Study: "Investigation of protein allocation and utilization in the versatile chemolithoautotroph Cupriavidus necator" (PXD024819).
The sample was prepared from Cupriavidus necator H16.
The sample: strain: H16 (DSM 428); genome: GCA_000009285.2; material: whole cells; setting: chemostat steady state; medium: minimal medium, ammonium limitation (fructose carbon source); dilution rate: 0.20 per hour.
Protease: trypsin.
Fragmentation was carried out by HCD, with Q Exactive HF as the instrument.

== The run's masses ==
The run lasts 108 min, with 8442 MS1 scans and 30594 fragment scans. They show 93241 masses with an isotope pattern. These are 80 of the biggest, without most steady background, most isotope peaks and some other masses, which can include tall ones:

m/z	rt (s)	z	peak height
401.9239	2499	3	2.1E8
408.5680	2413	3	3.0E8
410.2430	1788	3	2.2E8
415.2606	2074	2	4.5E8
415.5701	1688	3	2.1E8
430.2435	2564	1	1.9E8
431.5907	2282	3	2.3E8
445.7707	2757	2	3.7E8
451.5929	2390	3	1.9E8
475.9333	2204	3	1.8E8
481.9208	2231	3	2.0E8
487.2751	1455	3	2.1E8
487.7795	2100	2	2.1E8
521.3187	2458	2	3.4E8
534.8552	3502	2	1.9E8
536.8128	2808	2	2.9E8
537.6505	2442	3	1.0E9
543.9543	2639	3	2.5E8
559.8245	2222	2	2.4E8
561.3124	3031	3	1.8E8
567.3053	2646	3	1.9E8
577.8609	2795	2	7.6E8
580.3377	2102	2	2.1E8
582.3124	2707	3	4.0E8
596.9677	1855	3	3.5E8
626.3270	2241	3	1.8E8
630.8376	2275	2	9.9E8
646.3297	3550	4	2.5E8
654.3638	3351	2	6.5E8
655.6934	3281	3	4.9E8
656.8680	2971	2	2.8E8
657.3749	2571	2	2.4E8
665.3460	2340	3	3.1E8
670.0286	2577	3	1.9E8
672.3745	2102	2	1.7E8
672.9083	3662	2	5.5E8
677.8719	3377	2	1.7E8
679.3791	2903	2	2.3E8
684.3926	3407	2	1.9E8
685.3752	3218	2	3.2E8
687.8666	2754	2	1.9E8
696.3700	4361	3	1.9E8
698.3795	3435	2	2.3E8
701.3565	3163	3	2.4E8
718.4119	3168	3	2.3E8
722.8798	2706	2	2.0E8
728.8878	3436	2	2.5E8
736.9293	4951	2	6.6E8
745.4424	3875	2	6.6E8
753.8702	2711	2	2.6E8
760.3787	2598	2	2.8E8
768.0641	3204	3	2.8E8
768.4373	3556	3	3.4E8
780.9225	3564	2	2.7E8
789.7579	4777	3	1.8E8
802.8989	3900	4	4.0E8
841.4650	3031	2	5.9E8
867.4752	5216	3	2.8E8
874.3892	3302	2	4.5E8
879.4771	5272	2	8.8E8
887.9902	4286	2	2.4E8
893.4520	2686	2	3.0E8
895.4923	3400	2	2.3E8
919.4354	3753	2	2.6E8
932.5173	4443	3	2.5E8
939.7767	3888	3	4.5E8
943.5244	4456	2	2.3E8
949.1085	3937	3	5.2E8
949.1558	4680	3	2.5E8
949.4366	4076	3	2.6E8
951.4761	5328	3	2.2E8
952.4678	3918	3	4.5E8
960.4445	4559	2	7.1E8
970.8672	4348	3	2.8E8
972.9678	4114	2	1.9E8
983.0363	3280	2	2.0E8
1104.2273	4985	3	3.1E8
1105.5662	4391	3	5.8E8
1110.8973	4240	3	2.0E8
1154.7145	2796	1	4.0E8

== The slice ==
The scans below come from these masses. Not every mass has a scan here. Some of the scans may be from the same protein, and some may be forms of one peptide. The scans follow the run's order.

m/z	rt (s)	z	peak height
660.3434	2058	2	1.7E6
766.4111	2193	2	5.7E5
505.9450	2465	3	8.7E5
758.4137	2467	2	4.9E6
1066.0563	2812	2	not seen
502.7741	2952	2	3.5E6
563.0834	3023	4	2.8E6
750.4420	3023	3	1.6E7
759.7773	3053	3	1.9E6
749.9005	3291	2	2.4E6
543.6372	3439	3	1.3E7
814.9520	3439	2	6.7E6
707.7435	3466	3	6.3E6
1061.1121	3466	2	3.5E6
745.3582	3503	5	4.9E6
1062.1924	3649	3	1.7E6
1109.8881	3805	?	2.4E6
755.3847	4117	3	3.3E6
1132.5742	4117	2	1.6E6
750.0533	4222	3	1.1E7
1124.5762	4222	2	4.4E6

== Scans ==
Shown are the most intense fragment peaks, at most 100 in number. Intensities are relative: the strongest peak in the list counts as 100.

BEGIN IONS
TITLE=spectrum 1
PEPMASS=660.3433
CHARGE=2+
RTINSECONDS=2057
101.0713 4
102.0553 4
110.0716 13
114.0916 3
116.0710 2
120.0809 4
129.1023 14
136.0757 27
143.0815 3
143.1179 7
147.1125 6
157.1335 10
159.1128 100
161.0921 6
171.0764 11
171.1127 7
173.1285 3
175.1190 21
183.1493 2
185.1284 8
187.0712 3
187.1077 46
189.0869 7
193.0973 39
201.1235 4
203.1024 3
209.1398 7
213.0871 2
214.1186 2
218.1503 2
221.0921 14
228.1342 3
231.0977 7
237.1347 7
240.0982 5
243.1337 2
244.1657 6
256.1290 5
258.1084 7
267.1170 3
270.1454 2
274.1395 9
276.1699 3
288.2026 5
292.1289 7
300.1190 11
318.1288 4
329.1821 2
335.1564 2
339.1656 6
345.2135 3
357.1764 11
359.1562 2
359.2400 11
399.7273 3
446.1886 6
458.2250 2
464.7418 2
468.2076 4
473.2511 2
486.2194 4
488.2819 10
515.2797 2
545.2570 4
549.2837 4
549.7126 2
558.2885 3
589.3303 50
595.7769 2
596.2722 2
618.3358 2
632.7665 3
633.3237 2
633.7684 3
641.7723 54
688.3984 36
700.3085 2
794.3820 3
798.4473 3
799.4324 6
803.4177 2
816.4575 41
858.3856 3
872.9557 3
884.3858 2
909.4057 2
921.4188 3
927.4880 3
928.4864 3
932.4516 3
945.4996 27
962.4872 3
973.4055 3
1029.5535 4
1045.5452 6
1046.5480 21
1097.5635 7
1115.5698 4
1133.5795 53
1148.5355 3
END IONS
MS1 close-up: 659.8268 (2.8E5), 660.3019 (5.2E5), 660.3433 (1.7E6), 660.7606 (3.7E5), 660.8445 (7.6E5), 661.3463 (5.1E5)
Possible peptides:
  SVSTEQVTEALR, 99%
What each peak is: 101.0713 (imm(Q)) | 102.0553 (imm(E)) | 157.1335 (internal AL-CO) | 159.1128 (a2) | 161.0921 (internal ST-CO) | 171.0764 (internal ST-H2O) | 173.1285 (internal VT-CO) | 175.1190 (y1) | 185.1284 (internal AL) | 187.1077 (b2) | 189.0869 (internal ST) | 201.1235 (internal VT) | 203.1024 (internal TE-CO) | 213.0871 (internal TE-H2O) | 228.1342 (internal QV) | 231.0977 (internal TE) | 240.0982 (internal EQ-H2O) | 256.1290 (b3-H2O) | 258.1084 (internal EQ) | 274.1395 (b3) | 288.2026 (y2) | 300.1190 (internal STE-H2O) | 318.1288 (internal STE) | 329.1821 (internal QVT) | 357.1764 (b4-H2O) | 359.1562 (internal TEQ) | 359.2400 (y3) | 399.7273 (y7-H2O^2) | 446.1886 (internal STEQ) | 458.2250 (internal TEQV) | 464.7418 (y8-NH3^2) | 473.2511 (y8^2) | 486.2194 (b5-H2O) | 488.2819 (y4) | 558.2885 (y10-H2O^2) | 589.3303 (y5) | 688.3984 (y6) | 798.4473 (y7-H2O) | 799.4324 (y7-NH3) | 816.4575 (y7) | 927.4880 (y8-H2O) | 928.4864 (y8-H2O 13C) | 945.4996 (y8) | 1046.5480 (y9) | 1115.5698 (y10-H2O) | 1133.5795 (y10)

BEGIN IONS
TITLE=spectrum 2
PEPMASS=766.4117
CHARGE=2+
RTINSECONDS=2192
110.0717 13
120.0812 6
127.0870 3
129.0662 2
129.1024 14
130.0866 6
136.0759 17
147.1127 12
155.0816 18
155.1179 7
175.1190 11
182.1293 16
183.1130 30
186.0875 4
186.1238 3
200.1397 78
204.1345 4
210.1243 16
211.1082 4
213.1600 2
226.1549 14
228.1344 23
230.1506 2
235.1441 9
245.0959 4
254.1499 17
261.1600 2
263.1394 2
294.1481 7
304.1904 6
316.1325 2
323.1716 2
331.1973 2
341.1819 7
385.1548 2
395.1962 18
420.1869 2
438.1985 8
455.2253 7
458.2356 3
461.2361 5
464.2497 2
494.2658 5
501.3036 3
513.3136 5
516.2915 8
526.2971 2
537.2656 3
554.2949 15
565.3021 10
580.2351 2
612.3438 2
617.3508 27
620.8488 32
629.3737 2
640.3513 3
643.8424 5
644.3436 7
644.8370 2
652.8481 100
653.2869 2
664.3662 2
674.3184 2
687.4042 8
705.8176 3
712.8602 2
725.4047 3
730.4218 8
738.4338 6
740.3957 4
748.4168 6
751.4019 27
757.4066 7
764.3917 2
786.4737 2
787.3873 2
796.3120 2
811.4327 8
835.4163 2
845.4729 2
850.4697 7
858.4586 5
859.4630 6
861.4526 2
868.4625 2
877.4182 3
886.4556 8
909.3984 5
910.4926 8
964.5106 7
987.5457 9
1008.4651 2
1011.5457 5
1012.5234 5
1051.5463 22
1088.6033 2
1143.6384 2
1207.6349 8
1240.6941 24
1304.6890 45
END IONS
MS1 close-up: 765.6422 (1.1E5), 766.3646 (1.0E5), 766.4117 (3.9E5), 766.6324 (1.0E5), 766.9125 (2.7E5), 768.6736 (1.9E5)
Possible peptides:
  QVPGVSNVSVAVTM[+15.9949]K, 99%
What each peak is: 127.0870 (internal PG-CO) | 129.1024 (y1-H2O) | 130.0866 (y1-NH3) | 147.1127 (y1) | 155.0816 (internal PG) | 200.1397 (a2) | 210.1243 (b2-H2O) | 211.1082 (b2-NH3) | 228.1344 (b2) | 230.1506 (y2-CH4SO) | 254.1499 (internal VPG) | 294.1481 (y2) | 331.1973 (y3-CH4SO) | 341.1819 (internal PGVS) | 395.1962 (y3) | 455.2253 (internal PGVSN) | 464.2497 (b5-NH3) | 494.2658 (y4) | 501.3036 (y5-CH4SO) | 554.2949 (internal PGVSNV) | 565.3021 (y5) | 620.8488 (y13-CH4SO^2) | 643.8424 (y13-H2O^2) | 644.3436 (y13-H2O^2 13C) | 652.8481 (y13^2) | 664.3662 (y6) | 687.4042 (y7-CH4SO) | 751.4019 (y7) | 757.4066 (parent-H2O^2) | 764.3917 (b8-NH3) | 786.4737 (y8-CH4SO) | 850.4697 (y8) | 964.5106 (y9) | 987.5457 (y10-CH4SO) | 1051.5463 (y10) | 1143.6384 (y12-CH4SO) | 1207.6349 (y12) | 1240.6941 (y13-CH4SO) | 1304.6890 (y13)

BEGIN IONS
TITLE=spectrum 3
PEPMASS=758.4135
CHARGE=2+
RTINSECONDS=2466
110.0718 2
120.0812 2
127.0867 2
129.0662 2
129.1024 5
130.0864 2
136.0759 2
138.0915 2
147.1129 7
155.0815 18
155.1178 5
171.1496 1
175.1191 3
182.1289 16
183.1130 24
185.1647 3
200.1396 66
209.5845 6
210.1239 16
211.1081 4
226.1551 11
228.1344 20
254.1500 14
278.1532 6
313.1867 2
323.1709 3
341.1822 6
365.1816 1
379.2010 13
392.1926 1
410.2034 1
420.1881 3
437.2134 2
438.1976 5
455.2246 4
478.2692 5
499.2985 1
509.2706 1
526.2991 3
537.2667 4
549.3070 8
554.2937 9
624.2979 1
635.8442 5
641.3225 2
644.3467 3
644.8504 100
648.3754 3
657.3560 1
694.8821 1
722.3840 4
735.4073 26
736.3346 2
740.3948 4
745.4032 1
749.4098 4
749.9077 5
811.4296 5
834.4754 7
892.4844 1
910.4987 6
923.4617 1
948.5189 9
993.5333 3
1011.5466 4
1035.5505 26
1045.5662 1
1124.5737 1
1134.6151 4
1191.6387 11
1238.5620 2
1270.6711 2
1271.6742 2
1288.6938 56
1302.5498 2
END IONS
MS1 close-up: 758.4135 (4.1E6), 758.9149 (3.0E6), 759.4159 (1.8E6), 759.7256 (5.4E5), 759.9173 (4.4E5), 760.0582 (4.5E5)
Compared with scan 2, this peptide measures about 16.00 Da lighter. Shared peaks include scan 2's b2 and y1. Moved by the same mass: scan 2's y2 to 278.1532, y3 to 379.2010, y4 to 478.2692, y5 to 549.3070, y6 to 648.3754.
Possible peptides:
  QVPGVSNVSVAVTMK, 99%
What each peak is: 127.0867 (internal PG-CO) | 129.1024 (y1-H2O) | 130.0864 (y1-NH3) | 147.1129 (y1) | 155.0815 (internal PG) | 200.1396 (a2) | 210.1239 (b2-H2O) | 211.1081 (b2-NH3) | 228.1344 (b2) | 254.1500 (internal VPG) | 278.1532 (y2) | 341.1822 (internal PGVS) | 365.1816 (b4-NH3) | 379.2010 (y3) | 455.2246 (internal PGVSN) | 478.2692 (y4) | 509.2706 (y10-H2O^2) | 549.3070 (y5) | 554.2937 (internal PGVSNV) | 635.8442 (y13-H2O^2) | 644.8504 (y13^2) | 648.3754 (y6) | 735.4073 (y7) | 749.4098 (parent-H2O^2) | 749.9077 (parent-NH3^2) | 834.4754 (y8) | 948.5189 (y9) | 1035.5505 (y10) | 1134.6151 (y11) | 1191.6387 (y12) | 1271.6742 (y13-NH3) | 1288.6938 (y13)

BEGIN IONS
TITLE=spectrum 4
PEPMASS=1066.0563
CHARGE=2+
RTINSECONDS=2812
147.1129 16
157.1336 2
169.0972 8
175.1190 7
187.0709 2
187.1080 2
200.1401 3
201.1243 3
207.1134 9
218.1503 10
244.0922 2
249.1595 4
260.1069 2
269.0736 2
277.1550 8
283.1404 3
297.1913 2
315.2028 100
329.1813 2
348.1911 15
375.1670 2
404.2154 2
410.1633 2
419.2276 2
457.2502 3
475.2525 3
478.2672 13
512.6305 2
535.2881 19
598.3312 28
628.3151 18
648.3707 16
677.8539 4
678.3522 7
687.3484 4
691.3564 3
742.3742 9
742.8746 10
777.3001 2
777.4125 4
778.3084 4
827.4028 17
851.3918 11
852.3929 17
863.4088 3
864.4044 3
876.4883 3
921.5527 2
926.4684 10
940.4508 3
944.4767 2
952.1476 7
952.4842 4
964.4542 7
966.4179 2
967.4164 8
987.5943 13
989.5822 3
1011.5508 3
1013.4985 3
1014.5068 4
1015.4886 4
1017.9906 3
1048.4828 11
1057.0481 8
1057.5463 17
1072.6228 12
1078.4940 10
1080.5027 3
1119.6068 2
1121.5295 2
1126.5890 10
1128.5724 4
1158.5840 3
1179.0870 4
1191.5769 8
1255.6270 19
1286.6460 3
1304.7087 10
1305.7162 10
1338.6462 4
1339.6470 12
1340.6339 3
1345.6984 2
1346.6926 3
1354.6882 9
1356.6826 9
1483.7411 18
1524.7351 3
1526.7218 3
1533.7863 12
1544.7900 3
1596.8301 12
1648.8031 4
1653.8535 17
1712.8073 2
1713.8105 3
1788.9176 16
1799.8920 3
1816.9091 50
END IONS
Possible peptides:
  NIRVDGGDVSLEVELGYPAK, 99%
What each peak is: 147.1129 (y1) | 169.0972 (internal PA) | 187.1080 (internal VS) | 200.1401 (a2) | 201.1243 (y2-NH3) | 218.1503 (y2) | 297.1913 (y3-H2O) | 315.2028 (y3) | 478.2672 (y4) | 535.2881 (y5) | 598.3312 (b5) | 628.3151 (b12^2) | 648.3707 (y6) | 677.8539 (b13^2) | 678.3522 (b13^2 13C) | 742.3742 (b14^2) | 742.8746 (b14^2 13C) | 777.4125 (y7) | 827.4028 (b8) | 876.4883 (y8) | 926.4684 (b9) | 952.4842 (y18^2) | 1013.4985 (b10) | 1057.0481 (parent-H2O^2) | 1057.5463 (parent-NH3^2) | 1126.5890 (b11) | 1255.6270 (b12) | 1304.7087 (y12) | 1305.7162 (y12 13C) | 1354.6882 (b13) | 1483.7411 (b14) | 1533.7863 (y15) | 1596.8301 (b15) | 1648.8031 (y16) | 1653.8535 (b16) | 1788.9176 (a17) | 1799.8920 (b17-NH3) | 1816.9091 (b17)

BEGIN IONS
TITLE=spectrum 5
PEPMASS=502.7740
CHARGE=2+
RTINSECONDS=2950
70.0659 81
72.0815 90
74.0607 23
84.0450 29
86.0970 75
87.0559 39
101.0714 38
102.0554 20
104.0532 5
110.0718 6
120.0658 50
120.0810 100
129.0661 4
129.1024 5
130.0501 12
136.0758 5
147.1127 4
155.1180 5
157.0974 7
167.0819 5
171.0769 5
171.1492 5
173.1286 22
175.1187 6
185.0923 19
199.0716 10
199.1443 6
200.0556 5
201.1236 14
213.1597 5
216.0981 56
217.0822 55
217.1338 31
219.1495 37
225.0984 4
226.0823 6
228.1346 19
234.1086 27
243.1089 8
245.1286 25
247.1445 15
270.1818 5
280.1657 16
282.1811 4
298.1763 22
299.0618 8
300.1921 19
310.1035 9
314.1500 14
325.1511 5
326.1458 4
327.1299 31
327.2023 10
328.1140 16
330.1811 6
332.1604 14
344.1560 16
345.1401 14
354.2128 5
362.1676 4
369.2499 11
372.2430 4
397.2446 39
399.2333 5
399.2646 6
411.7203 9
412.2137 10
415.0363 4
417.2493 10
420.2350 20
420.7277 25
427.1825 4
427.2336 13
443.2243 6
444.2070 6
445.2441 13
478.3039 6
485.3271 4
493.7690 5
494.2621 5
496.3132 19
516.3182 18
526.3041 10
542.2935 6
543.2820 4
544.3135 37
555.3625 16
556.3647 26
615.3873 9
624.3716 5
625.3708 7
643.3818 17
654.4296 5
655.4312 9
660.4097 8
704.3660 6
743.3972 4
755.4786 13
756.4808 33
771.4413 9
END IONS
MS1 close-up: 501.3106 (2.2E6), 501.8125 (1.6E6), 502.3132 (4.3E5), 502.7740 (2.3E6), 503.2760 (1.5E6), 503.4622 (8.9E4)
Possible peptides:
  FPSIVVQNT, 99%
What each peak is: 70.0659 (imm(P)) | 72.0815 (imm(V)) | 74.0607 (imm(T)) | 84.0450 (imm(Q-NH3)) | 86.0970 (imm(L/I)) | 87.0559 (imm(N)) | 101.0714 (imm(Q)) | 102.0554 (y1-H2O) | 120.0658 (y1) | 120.0810 (imm(F)) | 157.0974 (internal PS-CO) | 167.0819 (internal PS-H2O) | 171.1492 (internal VV-CO) | 173.1286 (internal SI-CO) | 185.0923 (internal PS) | 199.1443 (internal VV) | 201.1236 (internal SI) | 213.1597 (internal IV) | 216.0981 (y2-H2O) | 217.0822 (y2-NH3) | 217.1338 (a2) | 228.1346 (internal VQ) | 234.1086 (y2) | 243.1089 (internal QN) | 245.1286 (b2) | 280.1657 (internal PSI-H2O) | 282.1811 (internal SIV-H2O) | 298.1763 (internal PSI) | 300.1921 (internal SIV) | 314.1500 (b3-H2O) | 327.2023 (internal VVQ) | 332.1604 (b3) | 344.1560 (y3-H2O) | 345.1401 (y3-NH3) | 362.1676 (y3) | 397.2446 (internal PSIV) | 417.2493 (a4) | 427.2336 (b4-H2O) | 443.2243 (y4-H2O) | 444.2070 (y4-NH3) | 445.2441 (b4) | 493.7690 (parent-H2O^2) | 494.2621 (parent-NH3^2) | 496.3132 (internal PSIVV) | 516.3182 (a5) | 526.3041 (b5-H2O) | 542.2935 (y5-H2O) | 543.2820 (y5-NH3) | 544.3135 (b5) | 615.3873 (a6) | 624.3716 (internal PSIVVQ) | 625.3708 (b6-H2O) | 643.3818 (b6) | 743.3972 (y7-NH3) | 771.4413 (b7)

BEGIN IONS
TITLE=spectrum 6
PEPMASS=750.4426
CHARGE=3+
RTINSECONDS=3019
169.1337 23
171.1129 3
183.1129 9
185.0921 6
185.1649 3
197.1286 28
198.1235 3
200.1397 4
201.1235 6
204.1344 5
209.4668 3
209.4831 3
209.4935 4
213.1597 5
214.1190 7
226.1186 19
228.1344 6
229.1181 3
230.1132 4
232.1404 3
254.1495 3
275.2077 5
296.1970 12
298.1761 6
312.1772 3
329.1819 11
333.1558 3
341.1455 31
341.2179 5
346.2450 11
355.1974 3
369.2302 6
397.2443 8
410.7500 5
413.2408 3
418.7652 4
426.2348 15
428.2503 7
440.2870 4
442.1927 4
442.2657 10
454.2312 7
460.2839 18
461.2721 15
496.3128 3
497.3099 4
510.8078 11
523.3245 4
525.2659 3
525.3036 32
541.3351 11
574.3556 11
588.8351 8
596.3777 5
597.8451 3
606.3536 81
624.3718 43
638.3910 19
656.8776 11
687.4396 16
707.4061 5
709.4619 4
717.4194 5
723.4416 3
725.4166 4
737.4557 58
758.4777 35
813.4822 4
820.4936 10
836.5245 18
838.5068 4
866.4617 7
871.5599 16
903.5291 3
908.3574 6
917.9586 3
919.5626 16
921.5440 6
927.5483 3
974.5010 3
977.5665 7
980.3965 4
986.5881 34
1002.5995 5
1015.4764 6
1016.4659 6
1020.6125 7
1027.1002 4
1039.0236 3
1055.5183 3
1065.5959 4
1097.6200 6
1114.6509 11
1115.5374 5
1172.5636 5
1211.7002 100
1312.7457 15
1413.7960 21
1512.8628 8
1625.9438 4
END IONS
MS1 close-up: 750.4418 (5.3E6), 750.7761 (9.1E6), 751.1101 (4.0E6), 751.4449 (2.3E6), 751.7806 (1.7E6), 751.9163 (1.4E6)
Possible peptides:
  VPVTGAVIVTTPQDIALLDAKK, 95%
What each peak is: 169.1337 (a2) | 171.1129 (internal AV) | 183.1129 (internal VT-H2O) | 185.1649 (internal VI-CO) | 197.1286 (b2) | 198.1235 (internal PQ-CO) | 200.1397 (internal AK) | 201.1235 (internal VT) | 213.1597 (internal VI) | 226.1186 (internal PQ) | 228.1344 (internal GAV) | 229.1181 (internal DI) | 230.1132 (internal TGA) | 275.2077 (y2) | 296.1970 (b3) | 298.1761 (internal PVT) | 329.1819 (internal VTGA) | 341.1455 (internal PQD) | 341.2179 (internal GAVI) | 346.2450 (y3) | 355.1974 (internal PVTG) | 397.2443 (b4) | 413.2408 (internal DIAL) | 426.2348 (internal PVTGA) | 428.2503 (internal LDAK) | 442.1927 (internal TPQD) | 454.2312 (internal PQDI) | 461.2721 (y4) | 497.3099 (a6) | 525.2659 (internal PQDIA) | 525.3036 (b6) | 574.3556 (y5) | 596.3777 (a7) | 597.8451 (y11-NH3^2) | 606.3536 (y11^2) | 624.3718 (b7) | 656.8776 (y12^2) | 687.4396 (y6) | 707.4061 (y13^2) | 709.4619 (a8) | 717.4194 (y21^3) | 737.4557 (b8) | 758.4777 (y7) | 813.4822 (y15^2) | 836.5245 (b9) | 871.5599 (y8) | 919.5626 (b10-H2O) | 977.5665 (y19^2) | 986.5881 (y9) | 1020.6125 (b11-H2O) | 1027.1002 (y20^2) | 1097.6200 (y10-NH3) | 1114.6509 (y10) | 1211.7002 (y11) | 1312.7457 (y12) | 1413.7960 (y13) | 1512.8628 (y14) | 1625.9438 (y15)

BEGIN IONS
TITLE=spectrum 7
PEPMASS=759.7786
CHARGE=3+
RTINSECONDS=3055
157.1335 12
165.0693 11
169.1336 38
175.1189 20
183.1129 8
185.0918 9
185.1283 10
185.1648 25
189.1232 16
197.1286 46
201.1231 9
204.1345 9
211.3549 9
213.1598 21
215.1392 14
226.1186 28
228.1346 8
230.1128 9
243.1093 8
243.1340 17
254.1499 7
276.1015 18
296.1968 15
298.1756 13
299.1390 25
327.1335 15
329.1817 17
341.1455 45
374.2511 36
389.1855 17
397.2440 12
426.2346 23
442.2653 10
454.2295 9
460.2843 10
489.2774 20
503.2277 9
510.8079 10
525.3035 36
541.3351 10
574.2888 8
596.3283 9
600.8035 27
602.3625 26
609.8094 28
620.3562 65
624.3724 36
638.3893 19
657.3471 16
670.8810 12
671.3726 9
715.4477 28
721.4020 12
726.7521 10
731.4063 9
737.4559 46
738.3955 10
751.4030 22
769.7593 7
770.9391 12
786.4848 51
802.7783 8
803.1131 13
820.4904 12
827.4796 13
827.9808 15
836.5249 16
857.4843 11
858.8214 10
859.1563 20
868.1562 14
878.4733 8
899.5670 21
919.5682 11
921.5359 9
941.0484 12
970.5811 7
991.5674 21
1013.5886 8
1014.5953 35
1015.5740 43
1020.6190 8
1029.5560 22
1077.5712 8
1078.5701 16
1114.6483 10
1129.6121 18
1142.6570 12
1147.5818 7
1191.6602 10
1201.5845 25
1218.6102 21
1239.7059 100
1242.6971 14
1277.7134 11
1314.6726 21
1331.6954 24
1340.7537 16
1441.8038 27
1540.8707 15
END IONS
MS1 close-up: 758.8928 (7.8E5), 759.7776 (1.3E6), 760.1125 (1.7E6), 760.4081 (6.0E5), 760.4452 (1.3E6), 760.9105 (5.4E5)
Possible peptides:
  VPVTGAVIVTTPQDIALLDARK, 99%
What each peak is: 157.1335 (internal IA-CO) | 169.1336 (a2) | 183.1129 (internal VT-H2O) | 185.1283 (internal IA) | 185.1648 (internal VI-CO) | 197.1286 (b2) | 201.1231 (internal VT) | 213.1598 (internal VI) | 226.1186 (internal PQ) | 228.1346 (internal GAV) | 230.1128 (internal TGA) | 296.1968 (b3) | 298.1756 (internal PVT) | 329.1817 (internal VTGA) | 341.1455 (internal PQD) | 374.2511 (y3) | 397.2440 (b4) | 426.2346 (internal PVTGA) | 454.2295 (internal PQDI) | 489.2774 (y4) | 525.3035 (b6) | 602.3625 (y5) | 620.3562 (y11^2) | 624.3724 (b7) | 670.8810 (y12^2) | 715.4477 (y6) | 721.4020 (y13^2) | 726.7521 (y21^3) | 737.4559 (b8) | 770.9391 (y14^2) | 786.4848 (y7) | 827.4796 (y15^2) | 827.9808 (y15^2 13C) | 836.5249 (b9) | 899.5670 (y8) | 919.5682 (b10-H2O) | 941.0484 (y18^2) | 991.5674 (y19^2) | 1014.5953 (y9) | 1020.6190 (b11-H2O) | 1142.6570 (y10) | 1239.7059 (y11) | 1340.7537 (y12) | 1441.8038 (y13) | 1540.8707 (y14)

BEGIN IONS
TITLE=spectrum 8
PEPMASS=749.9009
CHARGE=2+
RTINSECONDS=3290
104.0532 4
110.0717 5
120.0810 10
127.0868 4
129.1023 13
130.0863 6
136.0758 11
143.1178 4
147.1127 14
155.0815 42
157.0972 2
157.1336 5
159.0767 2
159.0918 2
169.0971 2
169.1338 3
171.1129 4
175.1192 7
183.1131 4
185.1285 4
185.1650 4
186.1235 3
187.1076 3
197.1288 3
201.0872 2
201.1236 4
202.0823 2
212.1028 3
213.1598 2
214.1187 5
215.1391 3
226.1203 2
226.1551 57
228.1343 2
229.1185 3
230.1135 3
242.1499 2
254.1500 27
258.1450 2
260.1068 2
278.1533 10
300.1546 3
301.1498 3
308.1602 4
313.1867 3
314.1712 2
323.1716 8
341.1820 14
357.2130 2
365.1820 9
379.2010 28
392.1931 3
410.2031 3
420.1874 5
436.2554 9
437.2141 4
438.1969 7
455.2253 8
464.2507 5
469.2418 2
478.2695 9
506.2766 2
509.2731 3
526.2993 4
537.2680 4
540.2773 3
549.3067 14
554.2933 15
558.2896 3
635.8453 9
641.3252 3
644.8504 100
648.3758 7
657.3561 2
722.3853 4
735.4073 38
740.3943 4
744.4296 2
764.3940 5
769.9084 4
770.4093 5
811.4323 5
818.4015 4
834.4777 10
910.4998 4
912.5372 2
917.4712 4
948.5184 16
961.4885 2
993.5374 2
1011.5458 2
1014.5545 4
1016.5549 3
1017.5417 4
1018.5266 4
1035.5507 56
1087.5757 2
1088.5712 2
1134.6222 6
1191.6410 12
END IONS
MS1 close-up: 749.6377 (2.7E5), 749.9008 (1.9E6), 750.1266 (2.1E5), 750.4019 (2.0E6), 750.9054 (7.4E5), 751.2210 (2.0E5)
Compared with scan 3, the neutral mass is about 17.03 Da lighter. The peaks in common include that scan's y6, y7, y8, y9, y10, y11, y12 and y13^2.
Possible peptides:
  [-17.0265]-QVPGVSNVSVAVTMK, 99%
What each peak is: 104.0532 (imm(M)) | 127.0868 (internal PG-CO) | 129.1023 (y1-H2O) | 130.0863 (y1-NH3) | 143.1178 (internal VA-CO) | 147.1127 (y1) | 155.0815 (internal PG) | 157.0972 (internal GV) | 169.0971 (internal VS-H2O) | 169.1338 (internal VP-CO) | 171.1129 (internal VA) | 183.1131 (a2) | 186.1235 (internal NV-CO) | 187.1076 (internal VS) | 197.1288 (internal VP) | 201.1236 (internal VT) | 202.0823 (internal SN) | 214.1187 (internal NV) | 254.1500 (internal VPG) | 258.1450 (internal SVA) | 278.1533 (y2) | 301.1498 (internal VSN) | 308.1602 (b3) | 341.1820 (internal PGVS) | 357.2130 (internal VSVA) | 365.1820 (b4) | 379.2010 (y3) | 436.2554 (a5) | 455.2253 (internal PGVSN) | 464.2507 (b5) | 478.2695 (y4) | 509.2731 (y10-H2O^2) | 549.3067 (y5) | 554.2933 (internal PGVSNV) | 635.8453 (y13-H2O^2) | 644.8504 (y13^2) | 648.3758 (y6) | 735.4073 (y7) | 764.3940 (b8) | 834.4777 (y8) | 948.5184 (y9) | 1017.5417 (y10-H2O) | 1018.5266 (y10-NH3) | 1035.5507 (y10) | 1134.6222 (y11) | 1191.6410 (y12)

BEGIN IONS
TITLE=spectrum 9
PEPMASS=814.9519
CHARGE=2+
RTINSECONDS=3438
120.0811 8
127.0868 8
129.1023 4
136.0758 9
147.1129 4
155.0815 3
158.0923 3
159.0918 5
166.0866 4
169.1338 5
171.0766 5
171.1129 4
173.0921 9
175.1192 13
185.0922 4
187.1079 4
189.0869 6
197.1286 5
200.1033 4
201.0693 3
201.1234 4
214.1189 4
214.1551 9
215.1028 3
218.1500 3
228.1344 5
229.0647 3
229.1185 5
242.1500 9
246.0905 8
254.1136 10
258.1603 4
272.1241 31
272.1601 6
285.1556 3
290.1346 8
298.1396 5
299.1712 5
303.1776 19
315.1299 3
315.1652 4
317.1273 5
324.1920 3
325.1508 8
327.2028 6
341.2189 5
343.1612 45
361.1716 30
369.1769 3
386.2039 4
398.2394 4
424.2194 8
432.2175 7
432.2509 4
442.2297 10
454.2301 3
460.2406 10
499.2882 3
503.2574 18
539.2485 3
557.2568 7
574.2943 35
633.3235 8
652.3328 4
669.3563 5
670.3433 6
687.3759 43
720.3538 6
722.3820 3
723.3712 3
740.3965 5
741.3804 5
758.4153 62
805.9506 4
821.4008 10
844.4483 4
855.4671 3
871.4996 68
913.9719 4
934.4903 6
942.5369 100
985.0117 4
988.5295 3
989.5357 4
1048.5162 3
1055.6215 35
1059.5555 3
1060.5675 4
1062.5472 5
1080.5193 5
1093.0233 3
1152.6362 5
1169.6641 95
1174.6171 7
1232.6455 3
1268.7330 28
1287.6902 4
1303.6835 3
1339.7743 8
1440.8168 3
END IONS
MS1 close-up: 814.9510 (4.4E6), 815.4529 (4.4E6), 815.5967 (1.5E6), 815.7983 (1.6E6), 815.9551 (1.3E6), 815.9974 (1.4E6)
Possible peptides:
  STTAVNLALALAAEGAR, 99%
What each peak is: 155.0815 (internal TA-H2O) | 158.0923 (y1-NH3) | 171.0766 (b2-H2O) | 171.1129 (internal AV) | 173.0921 (internal TA) | 175.1192 (y1) | 189.0869 (b2) | 214.1189 (internal VN) | 228.1344 (internal NL) | 272.1241 (b3-H2O) | 272.1601 (internal TAV) | 285.1556 (internal AVN) | 290.1346 (b3) | 299.1712 (internal NLA) | 303.1776 (y3) | 327.2028 (internal VNL) | 343.1612 (b4-H2O) | 361.1716 (b4) | 386.2039 (internal TAVN) | 398.2394 (internal AVNL) | 432.2175 (y4) | 442.2297 (b5-H2O) | 460.2406 (b5) | 503.2574 (y5) | 557.2568 (b6-NH3) | 669.3563 (b7-H2O) | 670.3433 (b7-NH3) | 740.3965 (b8-H2O) | 741.3804 (b8-NH3) | 805.9506 (parent-H2O^2) | 1152.6362 (y12-NH3) | 1169.6641 (y12) | 1268.7330 (y13) | 1339.7743 (y14) | 1440.8168 (y15)
Likely interfering peptide: MNAQDVAAYLQSHPEFFEEHAELLAAVQLTSPHSHR, 5+, precursor 815.60. Ions: 246.0905 (b2) | 317.1273 (b3) | 633.3235 (y5) | 720.3538 (y6) | 821.4008 (y7) | 934.4903 (y8) | 1062.5472 (y9) | 1232.6455 (y11) | 1303.6835 (y12)

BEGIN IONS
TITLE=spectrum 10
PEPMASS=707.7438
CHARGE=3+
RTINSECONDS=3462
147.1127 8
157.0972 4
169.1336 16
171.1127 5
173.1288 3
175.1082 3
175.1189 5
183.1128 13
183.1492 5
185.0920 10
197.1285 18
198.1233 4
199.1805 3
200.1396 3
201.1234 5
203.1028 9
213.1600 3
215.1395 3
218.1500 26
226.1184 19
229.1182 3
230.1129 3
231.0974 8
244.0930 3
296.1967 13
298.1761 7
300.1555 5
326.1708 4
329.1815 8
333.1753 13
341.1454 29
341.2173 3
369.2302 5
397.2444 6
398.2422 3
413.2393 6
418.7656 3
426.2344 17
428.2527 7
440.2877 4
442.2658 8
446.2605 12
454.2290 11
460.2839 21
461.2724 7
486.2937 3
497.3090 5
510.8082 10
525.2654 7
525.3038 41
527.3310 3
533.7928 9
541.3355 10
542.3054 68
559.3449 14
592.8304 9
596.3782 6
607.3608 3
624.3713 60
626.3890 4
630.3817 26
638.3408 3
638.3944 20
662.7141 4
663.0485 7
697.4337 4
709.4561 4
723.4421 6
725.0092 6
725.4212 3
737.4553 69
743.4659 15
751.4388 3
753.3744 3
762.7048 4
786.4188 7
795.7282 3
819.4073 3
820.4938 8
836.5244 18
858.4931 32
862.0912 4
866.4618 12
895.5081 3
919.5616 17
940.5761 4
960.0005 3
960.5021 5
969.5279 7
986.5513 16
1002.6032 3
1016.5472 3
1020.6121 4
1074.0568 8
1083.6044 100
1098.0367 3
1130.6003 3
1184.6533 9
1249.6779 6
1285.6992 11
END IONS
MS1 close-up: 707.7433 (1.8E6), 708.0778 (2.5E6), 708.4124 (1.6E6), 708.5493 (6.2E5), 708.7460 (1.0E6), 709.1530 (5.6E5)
Against scan 6, this peptide measures about 128.10 Da lighter. Shared peaks include that scan's b2, b3, b4, b6, b7, b8 and b9. Moved by the same mass: that scan's y2 to 147.1127 (y1 here), y3 to 218.1500 (y2 here), y4 to 333.1753 (y3 here), y5 to 446.2605 (y4 here), y6 to 559.3449 (y5 here).
Possible peptides:
  VPVTGAVIVTTPQDIALLDAK, 99%
What each peak is: 147.1127 (y1) | 169.1336 (a2) | 171.1127 (internal AV) | 175.1082 (internal TT-CO) | 185.0920 (internal TT-H2O) | 197.1285 (b2) | 198.1233 (internal PQ-CO) | 200.1396 (y2-H2O) | 201.1234 (y2-NH3) | 203.1028 (internal TT) | 213.1600 (internal VI) | 218.1500 (y2) | 226.1184 (internal PQ) | 229.1182 (internal DI) | 230.1129 (internal TGA) | 244.0930 (internal QD) | 296.1967 (b3) | 298.1761 (internal PVT) | 300.1555 (internal TTP) | 329.1815 (internal VTGA) | 333.1753 (y3) | 341.1454 (internal PQD) | 341.2173 (internal GAVI) | 397.2444 (b4) | 413.2393 (internal DIAL) | 426.2344 (internal PVTGA) | 428.2527 (y4-H2O) | 446.2605 (y4) | 454.2290 (internal PQDI) | 497.3090 (a6) | 525.2654 (internal PQDIA) | 525.3038 (b6) | 533.7928 (y10-NH3^2) | 541.3355 (y5-H2O) | 542.3054 (y10^2) | 559.3449 (y5) | 592.8304 (y11^2) | 596.3782 (a7) | 624.3713 (b7) | 630.3817 (y6) | 709.4561 (a8) | 737.4553 (b8) | 743.4659 (y7) | 836.5244 (b9) | 858.4931 (y8) | 919.5616 (b10-H2O) | 969.5279 (y9-NH3) | 986.5513 (y9) | 1020.6121 (b11-H2O) | 1083.6044 (y10) | 1184.6533 (y11) | 1285.6992 (y12)

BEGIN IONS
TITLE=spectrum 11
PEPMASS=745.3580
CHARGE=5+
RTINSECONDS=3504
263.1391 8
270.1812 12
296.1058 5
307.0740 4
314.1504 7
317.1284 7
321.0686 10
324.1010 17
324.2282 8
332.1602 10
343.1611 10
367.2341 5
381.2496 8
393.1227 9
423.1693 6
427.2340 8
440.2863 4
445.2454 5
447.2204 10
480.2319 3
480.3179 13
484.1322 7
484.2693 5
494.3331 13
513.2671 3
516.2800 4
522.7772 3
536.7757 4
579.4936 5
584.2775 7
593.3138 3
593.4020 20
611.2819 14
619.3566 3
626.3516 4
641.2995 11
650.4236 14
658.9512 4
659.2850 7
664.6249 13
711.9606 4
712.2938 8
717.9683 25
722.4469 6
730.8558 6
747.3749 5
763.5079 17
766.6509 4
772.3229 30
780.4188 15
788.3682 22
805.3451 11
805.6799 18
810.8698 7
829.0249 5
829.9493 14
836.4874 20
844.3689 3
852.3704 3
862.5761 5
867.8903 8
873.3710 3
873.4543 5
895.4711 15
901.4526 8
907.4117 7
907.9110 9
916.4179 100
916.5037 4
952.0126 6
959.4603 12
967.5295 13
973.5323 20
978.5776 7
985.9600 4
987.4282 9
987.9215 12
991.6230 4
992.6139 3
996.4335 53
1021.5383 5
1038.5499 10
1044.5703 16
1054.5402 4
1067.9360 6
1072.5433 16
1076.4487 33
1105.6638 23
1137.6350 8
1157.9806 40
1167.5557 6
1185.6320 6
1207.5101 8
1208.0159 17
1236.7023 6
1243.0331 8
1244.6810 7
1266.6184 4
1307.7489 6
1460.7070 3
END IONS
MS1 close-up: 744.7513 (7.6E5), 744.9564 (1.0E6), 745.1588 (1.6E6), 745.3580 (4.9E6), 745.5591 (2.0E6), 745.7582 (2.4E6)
Possible peptides:
  VGIPILGIVENMAVYC[+57.0215]C[+57.0215]PNC[+57.0215]GHVEHIFGHGGGEK at M+2, 99%
What each peak is: 263.1391 (internal VY) | 270.1812 (b3) | 296.1058 (internal YC[+57.0215]-CO) | 317.1284 (internal NMA) | 321.0686 (internal C[+57.0215]C[+57.0215]) | 324.1010 (internal YC[+57.0215]) | 324.2282 (internal IPI) | 343.1611 (internal VEN) | 367.2341 (b4) | 381.2496 (internal GIPI) | 423.1693 (internal VYC[+57.0215]) | 447.2204 (y5) | 480.3179 (b5) | 484.1322 (internal YC[+57.0215]C[+57.0215]) | 494.3331 (internal PILGI) | 584.2775 (y6) | 593.4020 (b6) | 611.2819 (y17^3) | 641.2995 (y7) | 650.4236 (b7) | 664.6249 (y18^3) | 717.9683 (y19^3) | 730.8558 (y14^2) | 763.5079 (b8) | 772.3229 (y20^3) | 788.3682 (y8) | 805.3451 (y21^3) | 805.6799 (y21^3 13C) | 810.8698 (y15^2) | 829.0249 (y22^3) | 862.5761 (b9) | 867.8903 (y16^2) | 901.4526 (y9) | 907.4117 (y17-H2O^2) | 907.9110 (y17-NH3^2) | 916.4179 (y17^2) | 987.4282 (y18-H2O^2) | 987.9215 (y18-NH3^2) | 991.6230 (b10) | 996.4335 (y18^2) | 1067.9360 (y19-NH3^2) | 1076.4487 (y19^2) | 1105.6638 (b11) | 1157.9806 (y20^2) | 1167.5557 (y11) | 1207.5101 (y21^2) | 1208.0159 (y21^2 13C) | 1236.7023 (b12) | 1243.0331 (y22^2) | 1266.6184 (y12) | 1307.7489 (b13) | 1460.7070 (y14)

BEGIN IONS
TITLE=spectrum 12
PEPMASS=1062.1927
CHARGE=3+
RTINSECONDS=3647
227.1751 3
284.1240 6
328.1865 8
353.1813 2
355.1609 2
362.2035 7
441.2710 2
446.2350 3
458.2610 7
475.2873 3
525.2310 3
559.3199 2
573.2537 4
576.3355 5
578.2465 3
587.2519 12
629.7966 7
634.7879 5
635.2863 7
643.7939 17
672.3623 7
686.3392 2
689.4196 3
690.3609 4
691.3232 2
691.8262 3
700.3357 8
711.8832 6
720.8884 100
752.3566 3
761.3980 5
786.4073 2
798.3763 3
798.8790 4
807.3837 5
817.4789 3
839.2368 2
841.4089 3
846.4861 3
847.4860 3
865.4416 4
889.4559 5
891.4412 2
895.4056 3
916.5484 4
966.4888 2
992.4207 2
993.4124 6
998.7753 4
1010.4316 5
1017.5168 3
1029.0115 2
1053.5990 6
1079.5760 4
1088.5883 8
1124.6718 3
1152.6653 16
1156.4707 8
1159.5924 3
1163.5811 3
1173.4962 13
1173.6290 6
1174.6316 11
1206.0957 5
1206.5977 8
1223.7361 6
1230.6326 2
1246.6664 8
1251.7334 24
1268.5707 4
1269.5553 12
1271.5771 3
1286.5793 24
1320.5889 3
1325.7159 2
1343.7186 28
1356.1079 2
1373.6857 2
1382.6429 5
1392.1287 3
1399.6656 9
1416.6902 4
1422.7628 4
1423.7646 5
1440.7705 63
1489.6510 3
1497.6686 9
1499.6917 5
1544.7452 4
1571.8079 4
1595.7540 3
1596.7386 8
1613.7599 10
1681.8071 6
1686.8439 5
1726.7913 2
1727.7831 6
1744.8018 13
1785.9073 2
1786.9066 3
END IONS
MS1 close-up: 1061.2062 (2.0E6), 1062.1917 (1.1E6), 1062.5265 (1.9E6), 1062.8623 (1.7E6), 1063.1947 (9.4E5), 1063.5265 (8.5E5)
Possible peptides:
  QTNWHDLDYLIVDMPPGTGDVQLTLSQK, 99%
What each peak is: 227.1751 (internal LI) | 328.1865 (internal IVD) | 353.1813 (internal PPGT) | 362.2035 (y3) | 441.2710 (internal LIVD) | 458.2610 (y4-NH3) | 475.2873 (y4) | 525.2310 (internal PPGTGD) | 576.3355 (y5) | 578.2465 (b9-H2O^2) | 587.2519 (b9^2) | 634.7879 (b10-H2O^2) | 635.2863 (b10-NH3^2) | 643.7939 (b10^2) | 672.3623 (y13^2) | 689.4196 (y6) | 691.8262 (b11-NH3^2) | 700.3357 (b11^2) | 711.8832 (y14-H2O^2) | 720.8884 (y14^2) | 786.4073 (y15^2) | 798.3763 (b13-H2O^2) | 798.8790 (b13-H2O^2 13C) | 807.3837 (b13^2) | 817.4789 (y7) | 895.4056 (b7) | 916.5484 (y8) | 992.4207 (b8-H2O) | 993.4124 (b8-NH3) | 1010.4316 (b8) | 1088.5883 (y10) | 1156.4707 (b9-NH3) | 1173.4962 (b9) | 1246.6664 (y12) | 1268.5707 (b10-H2O) | 1269.5553 (b10-NH3) | 1286.5793 (b10) | 1325.7159 (y13-H2O) | 1343.7186 (y13) | 1382.6429 (b11-NH3) | 1399.6656 (b11) | 1422.7628 (y14-H2O) | 1423.7646 (y14-H2O 13C) | 1440.7705 (y14) | 1571.8079 (y15) | 1595.7540 (b13-H2O) | 1596.7386 (b13-NH3) | 1613.7599 (b13) | 1686.8439 (y16) | 1726.7913 (b14-H2O) | 1727.7831 (b14-NH3) | 1744.8018 (b14) | 1785.9073 (y17) | 1786.9066 (y17 13C)

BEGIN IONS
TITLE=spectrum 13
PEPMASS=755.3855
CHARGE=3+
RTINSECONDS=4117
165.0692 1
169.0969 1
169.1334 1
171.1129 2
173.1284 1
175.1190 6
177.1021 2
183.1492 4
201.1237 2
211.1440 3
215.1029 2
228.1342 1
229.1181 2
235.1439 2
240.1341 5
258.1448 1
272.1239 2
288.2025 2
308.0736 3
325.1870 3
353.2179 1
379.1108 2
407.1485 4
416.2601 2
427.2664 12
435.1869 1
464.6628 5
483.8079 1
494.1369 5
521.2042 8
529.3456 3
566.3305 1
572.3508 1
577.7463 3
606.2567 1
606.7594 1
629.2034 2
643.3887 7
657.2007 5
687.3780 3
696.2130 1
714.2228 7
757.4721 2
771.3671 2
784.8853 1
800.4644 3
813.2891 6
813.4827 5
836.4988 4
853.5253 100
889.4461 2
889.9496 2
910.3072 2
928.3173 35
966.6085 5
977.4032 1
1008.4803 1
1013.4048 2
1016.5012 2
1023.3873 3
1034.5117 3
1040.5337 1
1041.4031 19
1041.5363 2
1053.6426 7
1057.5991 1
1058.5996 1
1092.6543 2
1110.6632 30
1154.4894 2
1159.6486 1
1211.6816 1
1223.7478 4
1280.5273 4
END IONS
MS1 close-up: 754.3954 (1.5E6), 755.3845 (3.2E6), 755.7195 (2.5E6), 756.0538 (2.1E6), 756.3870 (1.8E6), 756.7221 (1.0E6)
Possible peptides:
  M[+15.9949]C[+57.0215]ADYGVDLLGSLPLNLQIR, 99%
What each peak is: 171.1129 (internal LG) | 173.1284 (internal SL-CO) | 175.1190 (y1) | 183.1492 (internal LP-CO) | 201.1237 (internal SL) | 211.1440 (internal LP) | 215.1029 (internal VD) | 229.1181 (internal DL) | 240.1341 (internal LGS-H2O) | 258.1448 (internal LGS) | 272.1239 (internal GVD) | 288.2025 (y2) | 308.0736 (b2) | 325.1870 (internal PLN) | 379.1108 (b3) | 416.2601 (y3) | 427.2664 (y7^2) | 435.1869 (internal DYGV) | 483.8079 (y8^2) | 494.1369 (b4) | 529.3456 (y4) | 566.3305 (internal PLNLQ) | 629.2034 (a5) | 643.3887 (y5) | 657.2007 (b5) | 696.2130 (b6-H2O) | 714.2228 (b6) | 813.2891 (b7) | 836.4988 (y7-NH3) | 853.5253 (y7) | 910.3072 (b8-H2O) | 928.3173 (b8) | 966.6085 (y8) | 977.4032 (b9-CH4SO) | 1013.4048 (a9) | 1023.3873 (b9-H2O) | 1041.4031 (b9) | 1053.6426 (y9) | 1092.6543 (y10-H2O) | 1110.6632 (y10) | 1154.4894 (b10) | 1223.7478 (y11) | 1280.5273 (b12-H2O)
Likely interfering peptide: LNQWQFADVTGSLIDQLGVR, 3+, precursor 754.06. Ions: 228.1342 (b2) | 572.3508 (y5) | 687.3780 (y6) | 800.4644 (y7) | 1057.5991 (y10)

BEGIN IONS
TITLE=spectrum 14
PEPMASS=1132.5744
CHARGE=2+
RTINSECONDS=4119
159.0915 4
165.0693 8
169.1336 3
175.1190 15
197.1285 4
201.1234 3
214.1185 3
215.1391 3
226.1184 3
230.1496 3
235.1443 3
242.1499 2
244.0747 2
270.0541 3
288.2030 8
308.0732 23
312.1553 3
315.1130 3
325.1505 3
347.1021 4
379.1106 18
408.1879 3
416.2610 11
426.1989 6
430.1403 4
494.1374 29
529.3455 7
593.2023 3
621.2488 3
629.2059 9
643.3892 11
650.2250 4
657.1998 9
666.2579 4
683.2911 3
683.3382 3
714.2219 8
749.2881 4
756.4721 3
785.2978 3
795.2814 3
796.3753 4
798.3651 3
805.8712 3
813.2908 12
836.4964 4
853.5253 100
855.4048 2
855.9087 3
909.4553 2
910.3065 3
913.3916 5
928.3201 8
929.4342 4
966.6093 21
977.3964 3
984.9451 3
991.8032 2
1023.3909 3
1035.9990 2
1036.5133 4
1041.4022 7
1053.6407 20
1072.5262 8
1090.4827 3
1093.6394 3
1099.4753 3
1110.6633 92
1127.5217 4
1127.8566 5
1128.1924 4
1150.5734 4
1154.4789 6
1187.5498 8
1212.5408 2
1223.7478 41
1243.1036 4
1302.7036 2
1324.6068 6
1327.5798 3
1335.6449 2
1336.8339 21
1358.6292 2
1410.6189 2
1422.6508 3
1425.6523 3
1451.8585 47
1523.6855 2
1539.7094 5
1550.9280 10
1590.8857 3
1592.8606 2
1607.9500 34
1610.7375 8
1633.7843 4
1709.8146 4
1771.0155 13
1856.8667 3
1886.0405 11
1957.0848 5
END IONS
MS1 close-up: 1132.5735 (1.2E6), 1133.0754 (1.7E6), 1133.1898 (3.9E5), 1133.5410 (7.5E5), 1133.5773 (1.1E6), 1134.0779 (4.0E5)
The same neutral mass as scan 13, at another charge and at about the same time. Recurring here: scan 13's y3, y4, y5, y7, y8, y9, y10 and y11.
Possible peptides:
  M[+15.9949]C[+57.0215]ADYGVDLLGSLPLNLQIR, 99%
What each peak is: 175.1190 (y1) | 201.1234 (internal SL) | 242.1499 (internal LQ) | 244.0747 (b2-CH4SO) | 288.2030 (y2) | 308.0732 (b2) | 315.1130 (b3-CH4SO) | 347.1021 (internal C[+57.0215]AD) | 379.1106 (b3) | 416.2610 (y3) | 430.1403 (b4-CH4SO) | 494.1374 (b4) | 529.3455 (y4) | 593.2023 (b5-CH4SO) | 629.2059 (a5) | 643.3892 (y5) | 650.2250 (b6-CH4SO) | 657.1998 (b5) | 714.2219 (b6) | 749.2881 (b7-CH4SO) | 756.4721 (y6) | 785.2978 (a7) | 795.2814 (b7-H2O) | 813.2908 (b7) | 836.4964 (y7-NH3) | 853.5253 (y7) | 910.3065 (b8-H2O) | 928.3201 (b8) | 966.6093 (y8) | 1023.3909 (b9-H2O) | 1041.4022 (b9) | 1053.6407 (y9) | 1090.4827 (b10-CH4SO) | 1093.6394 (y10-NH3) | 1110.6633 (y10) | 1154.4789 (b10) | 1223.7478 (y11) | 1336.8339 (y12) | 1451.8585 (y13) | 1550.9280 (y14) | 1607.9500 (y15) | 1771.0155 (y16) | 1886.0405 (y17) | 1957.0848 (y18)

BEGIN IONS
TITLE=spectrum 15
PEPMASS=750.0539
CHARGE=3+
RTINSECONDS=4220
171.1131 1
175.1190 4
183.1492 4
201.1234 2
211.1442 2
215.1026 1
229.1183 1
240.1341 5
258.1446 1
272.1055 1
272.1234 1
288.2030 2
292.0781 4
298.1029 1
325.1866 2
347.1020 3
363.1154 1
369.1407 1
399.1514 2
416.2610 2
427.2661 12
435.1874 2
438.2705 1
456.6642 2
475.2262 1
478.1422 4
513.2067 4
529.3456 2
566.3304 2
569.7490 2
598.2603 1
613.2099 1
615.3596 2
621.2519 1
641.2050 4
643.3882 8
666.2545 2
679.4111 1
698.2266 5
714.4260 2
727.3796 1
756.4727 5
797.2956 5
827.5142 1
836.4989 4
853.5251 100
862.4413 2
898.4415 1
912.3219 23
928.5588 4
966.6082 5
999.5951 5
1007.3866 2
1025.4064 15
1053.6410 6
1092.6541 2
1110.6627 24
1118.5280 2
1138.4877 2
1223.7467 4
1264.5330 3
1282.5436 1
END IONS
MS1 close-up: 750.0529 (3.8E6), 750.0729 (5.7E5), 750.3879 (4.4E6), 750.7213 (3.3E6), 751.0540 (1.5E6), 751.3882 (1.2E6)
Against scan 14, this peptide measures about 15.99 Da lighter. The peaks in common include scan 14's y4, y5, y6, y7, y8, y9, y10 and y11. Moved by the same mass: scan 14's b2 to 292.0781, b3 to 363.1154, b4 to 478.1422, b5 to 641.2050, b6 to 698.2266.
Possible peptides:
  MC[+57.0215]ADYGVDLLGSLPLNLQIR, 99%
What each peak is: 171.1131 (internal LG) | 175.1190 (y1) | 183.1492 (internal LP-CO) | 201.1234 (internal SL) | 211.1442 (internal LP) | 215.1026 (internal VD) | 229.1183 (internal DL) | 240.1341 (internal LGS-H2O) | 258.1446 (internal LGS) | 272.1234 (internal GVD) | 288.2030 (y2) | 292.0781 (b2) | 325.1866 (internal PLN) | 347.1020 (internal C[+57.0215]AD) | 363.1154 (b3) | 416.2610 (y3) | 427.2661 (y7^2) | 435.1874 (internal DYGV) | 438.2705 (internal LPLN) | 478.1422 (b4) | 529.3456 (y4) | 566.3304 (internal PLNLQ) | 613.2099 (a5) | 641.2050 (b5) | 643.3882 (y5) | 679.4111 (internal PLNLQI) | 698.2266 (b6) | 756.4727 (y6) | 797.2956 (b7) | 836.4989 (y7-NH3) | 853.5251 (y7) | 912.3219 (b8) | 966.6082 (y8) | 1007.3866 (b9-H2O) | 1025.4064 (b9) | 1053.6410 (y9) | 1092.6541 (y10-H2O) | 1110.6627 (y10) | 1138.4877 (b10) | 1223.7467 (y11) | 1264.5330 (b12-H2O) | 1282.5436 (b12)

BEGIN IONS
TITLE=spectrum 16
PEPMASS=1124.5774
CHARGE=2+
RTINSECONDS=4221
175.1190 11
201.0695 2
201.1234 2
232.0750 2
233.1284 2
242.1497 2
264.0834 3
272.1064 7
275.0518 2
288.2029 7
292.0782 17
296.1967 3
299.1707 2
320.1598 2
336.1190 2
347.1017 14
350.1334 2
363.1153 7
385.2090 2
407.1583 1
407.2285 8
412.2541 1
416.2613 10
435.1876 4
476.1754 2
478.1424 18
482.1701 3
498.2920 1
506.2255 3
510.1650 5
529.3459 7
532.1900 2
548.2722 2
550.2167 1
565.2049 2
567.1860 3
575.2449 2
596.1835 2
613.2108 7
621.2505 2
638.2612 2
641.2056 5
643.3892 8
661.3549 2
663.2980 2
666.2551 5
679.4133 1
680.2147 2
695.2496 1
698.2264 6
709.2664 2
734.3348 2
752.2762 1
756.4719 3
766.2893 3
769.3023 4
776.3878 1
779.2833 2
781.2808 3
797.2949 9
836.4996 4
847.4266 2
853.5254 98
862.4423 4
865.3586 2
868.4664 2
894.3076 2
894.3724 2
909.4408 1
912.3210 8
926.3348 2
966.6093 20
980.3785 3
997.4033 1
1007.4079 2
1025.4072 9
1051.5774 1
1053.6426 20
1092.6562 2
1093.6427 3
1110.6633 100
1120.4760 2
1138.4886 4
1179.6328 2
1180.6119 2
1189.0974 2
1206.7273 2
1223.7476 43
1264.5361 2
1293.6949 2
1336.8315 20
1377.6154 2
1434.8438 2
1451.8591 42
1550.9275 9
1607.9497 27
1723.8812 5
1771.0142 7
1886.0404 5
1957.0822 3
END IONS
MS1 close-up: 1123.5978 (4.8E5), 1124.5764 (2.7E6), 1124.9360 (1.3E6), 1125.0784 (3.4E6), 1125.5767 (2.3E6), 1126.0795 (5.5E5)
Same neutral mass as scan 15, at another charge and at about the same time. The peaks in common include scan 15's y4, y5, y6, y7, y8, y9, y10 and y11.
Possible peptides:
  MC[+57.0215]ADYGVDLLGSLPLNLQIR, 99%
What each peak is: 175.1190 (y1) | 201.1234 (internal SL) | 232.0750 (internal C[+57.0215]A) | 242.1497 (internal LQ) | 264.0834 (a2) | 288.2029 (y2) | 292.0782 (b2) | 320.1598 (internal YGV) | 336.1190 (internal DYG) | 347.1017 (internal C[+57.0215]AD) | 350.1334 (internal ADY) | 363.1153 (b3) | 385.2090 (internal GVDL) | 407.1583 (internal ADYG) | 416.2613 (y3) | 435.1876 (internal DYGV) | 478.1424 (b4) | 510.1650 (internal C[+57.0215]ADY) | 529.3459 (y4) | 613.2108 (a5) | 641.2056 (b5) | 643.3892 (y5) | 679.4133 (internal PLNLQI) | 680.2147 (b6-H2O) | 698.2264 (b6) | 756.4719 (y6) | 769.3023 (a7) | 779.2833 (b7-H2O) | 797.2949 (b7) | 836.4996 (y7-NH3) | 853.5254 (y7) | 894.3076 (b8-H2O) | 912.3210 (b8) | 966.6093 (y8) | 1025.4072 (b9) | 1053.6426 (y9) | 1092.6562 (y10-H2O) | 1093.6427 (y10-NH3) | 1110.6633 (y10) | 1120.4760 (b10-H2O) | 1138.4886 (b10) | 1206.7273 (y11-NH3) | 1223.7476 (y11) | 1264.5361 (b12-H2O) | 1336.8315 (y12) | 1377.6154 (b13-H2O) | 1434.8438 (y13-NH3) | 1451.8591 (y13) | 1550.9275 (y14) | 1607.9497 (y15) | 1771.0142 (y16) | 1886.0404 (y17) | 1957.0822 (y18)

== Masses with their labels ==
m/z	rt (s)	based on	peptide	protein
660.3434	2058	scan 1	SVSTEQVTEALR	mrp
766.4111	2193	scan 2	QVPGVSNVSVAVTM[+15.9949]K	mrp
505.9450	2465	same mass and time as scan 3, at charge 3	QVPGVSNVSVAVTMK	mrp
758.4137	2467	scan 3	QVPGVSNVSVAVTMK	mrp
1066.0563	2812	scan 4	NIRVDGGDVSLEVELGYPAK	mrp
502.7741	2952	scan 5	FPSIVVQNT	mrp
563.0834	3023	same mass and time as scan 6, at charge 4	VPVTGAVIVTTPQDIALLDAKK	mrp
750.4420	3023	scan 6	VPVTGAVIVTTPQDIALLDAKK	mrp
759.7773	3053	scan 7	VPVTGAVIVTTPQDIALLDARK	a variant or close relative of mrp
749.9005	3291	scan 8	[-17.0265]-QVPGVSNVSVAVTMK	mrp
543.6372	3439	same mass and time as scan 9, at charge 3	STTAVNLALALAAEGAR	mrp
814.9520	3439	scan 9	STTAVNLALALAAEGAR	mrp
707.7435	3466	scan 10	VPVTGAVIVTTPQDIALLDAK	mrp
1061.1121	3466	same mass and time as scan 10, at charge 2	VPVTGAVIVTTPQDIALLDAK	mrp
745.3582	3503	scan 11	VGIPILGIVENMAVYC[+57.0215]C[+57.0215]PNC[+57.0215]GHVEHIFGHGGGEK at M+2	mrp
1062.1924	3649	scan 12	QTNWHDLDYLIVDMPPGTGDVQLTLSQK	mrp
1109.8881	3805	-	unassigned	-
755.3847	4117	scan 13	M[+15.9949]C[+57.0215]ADYGVDLLGSLPLNLQIR	mrp
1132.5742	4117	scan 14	M[+15.9949]C[+57.0215]ADYGVDLLGSLPLNLQIR	mrp
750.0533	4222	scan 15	MC[+57.0215]ADYGVDLLGSLPLNLQIR	mrp
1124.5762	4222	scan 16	MC[+57.0215]ADYGVDLLGSLPLNLQIR	mrp

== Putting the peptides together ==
- Scans 1, 2, 3, 4, 5, 6, 7, 8, 9, 10, 11, 12, 13, 14, 15 and 16: 11 peptides of Iron-sulfur cluster carrier protein (mrp, Q0K7K2) or of its close relatives.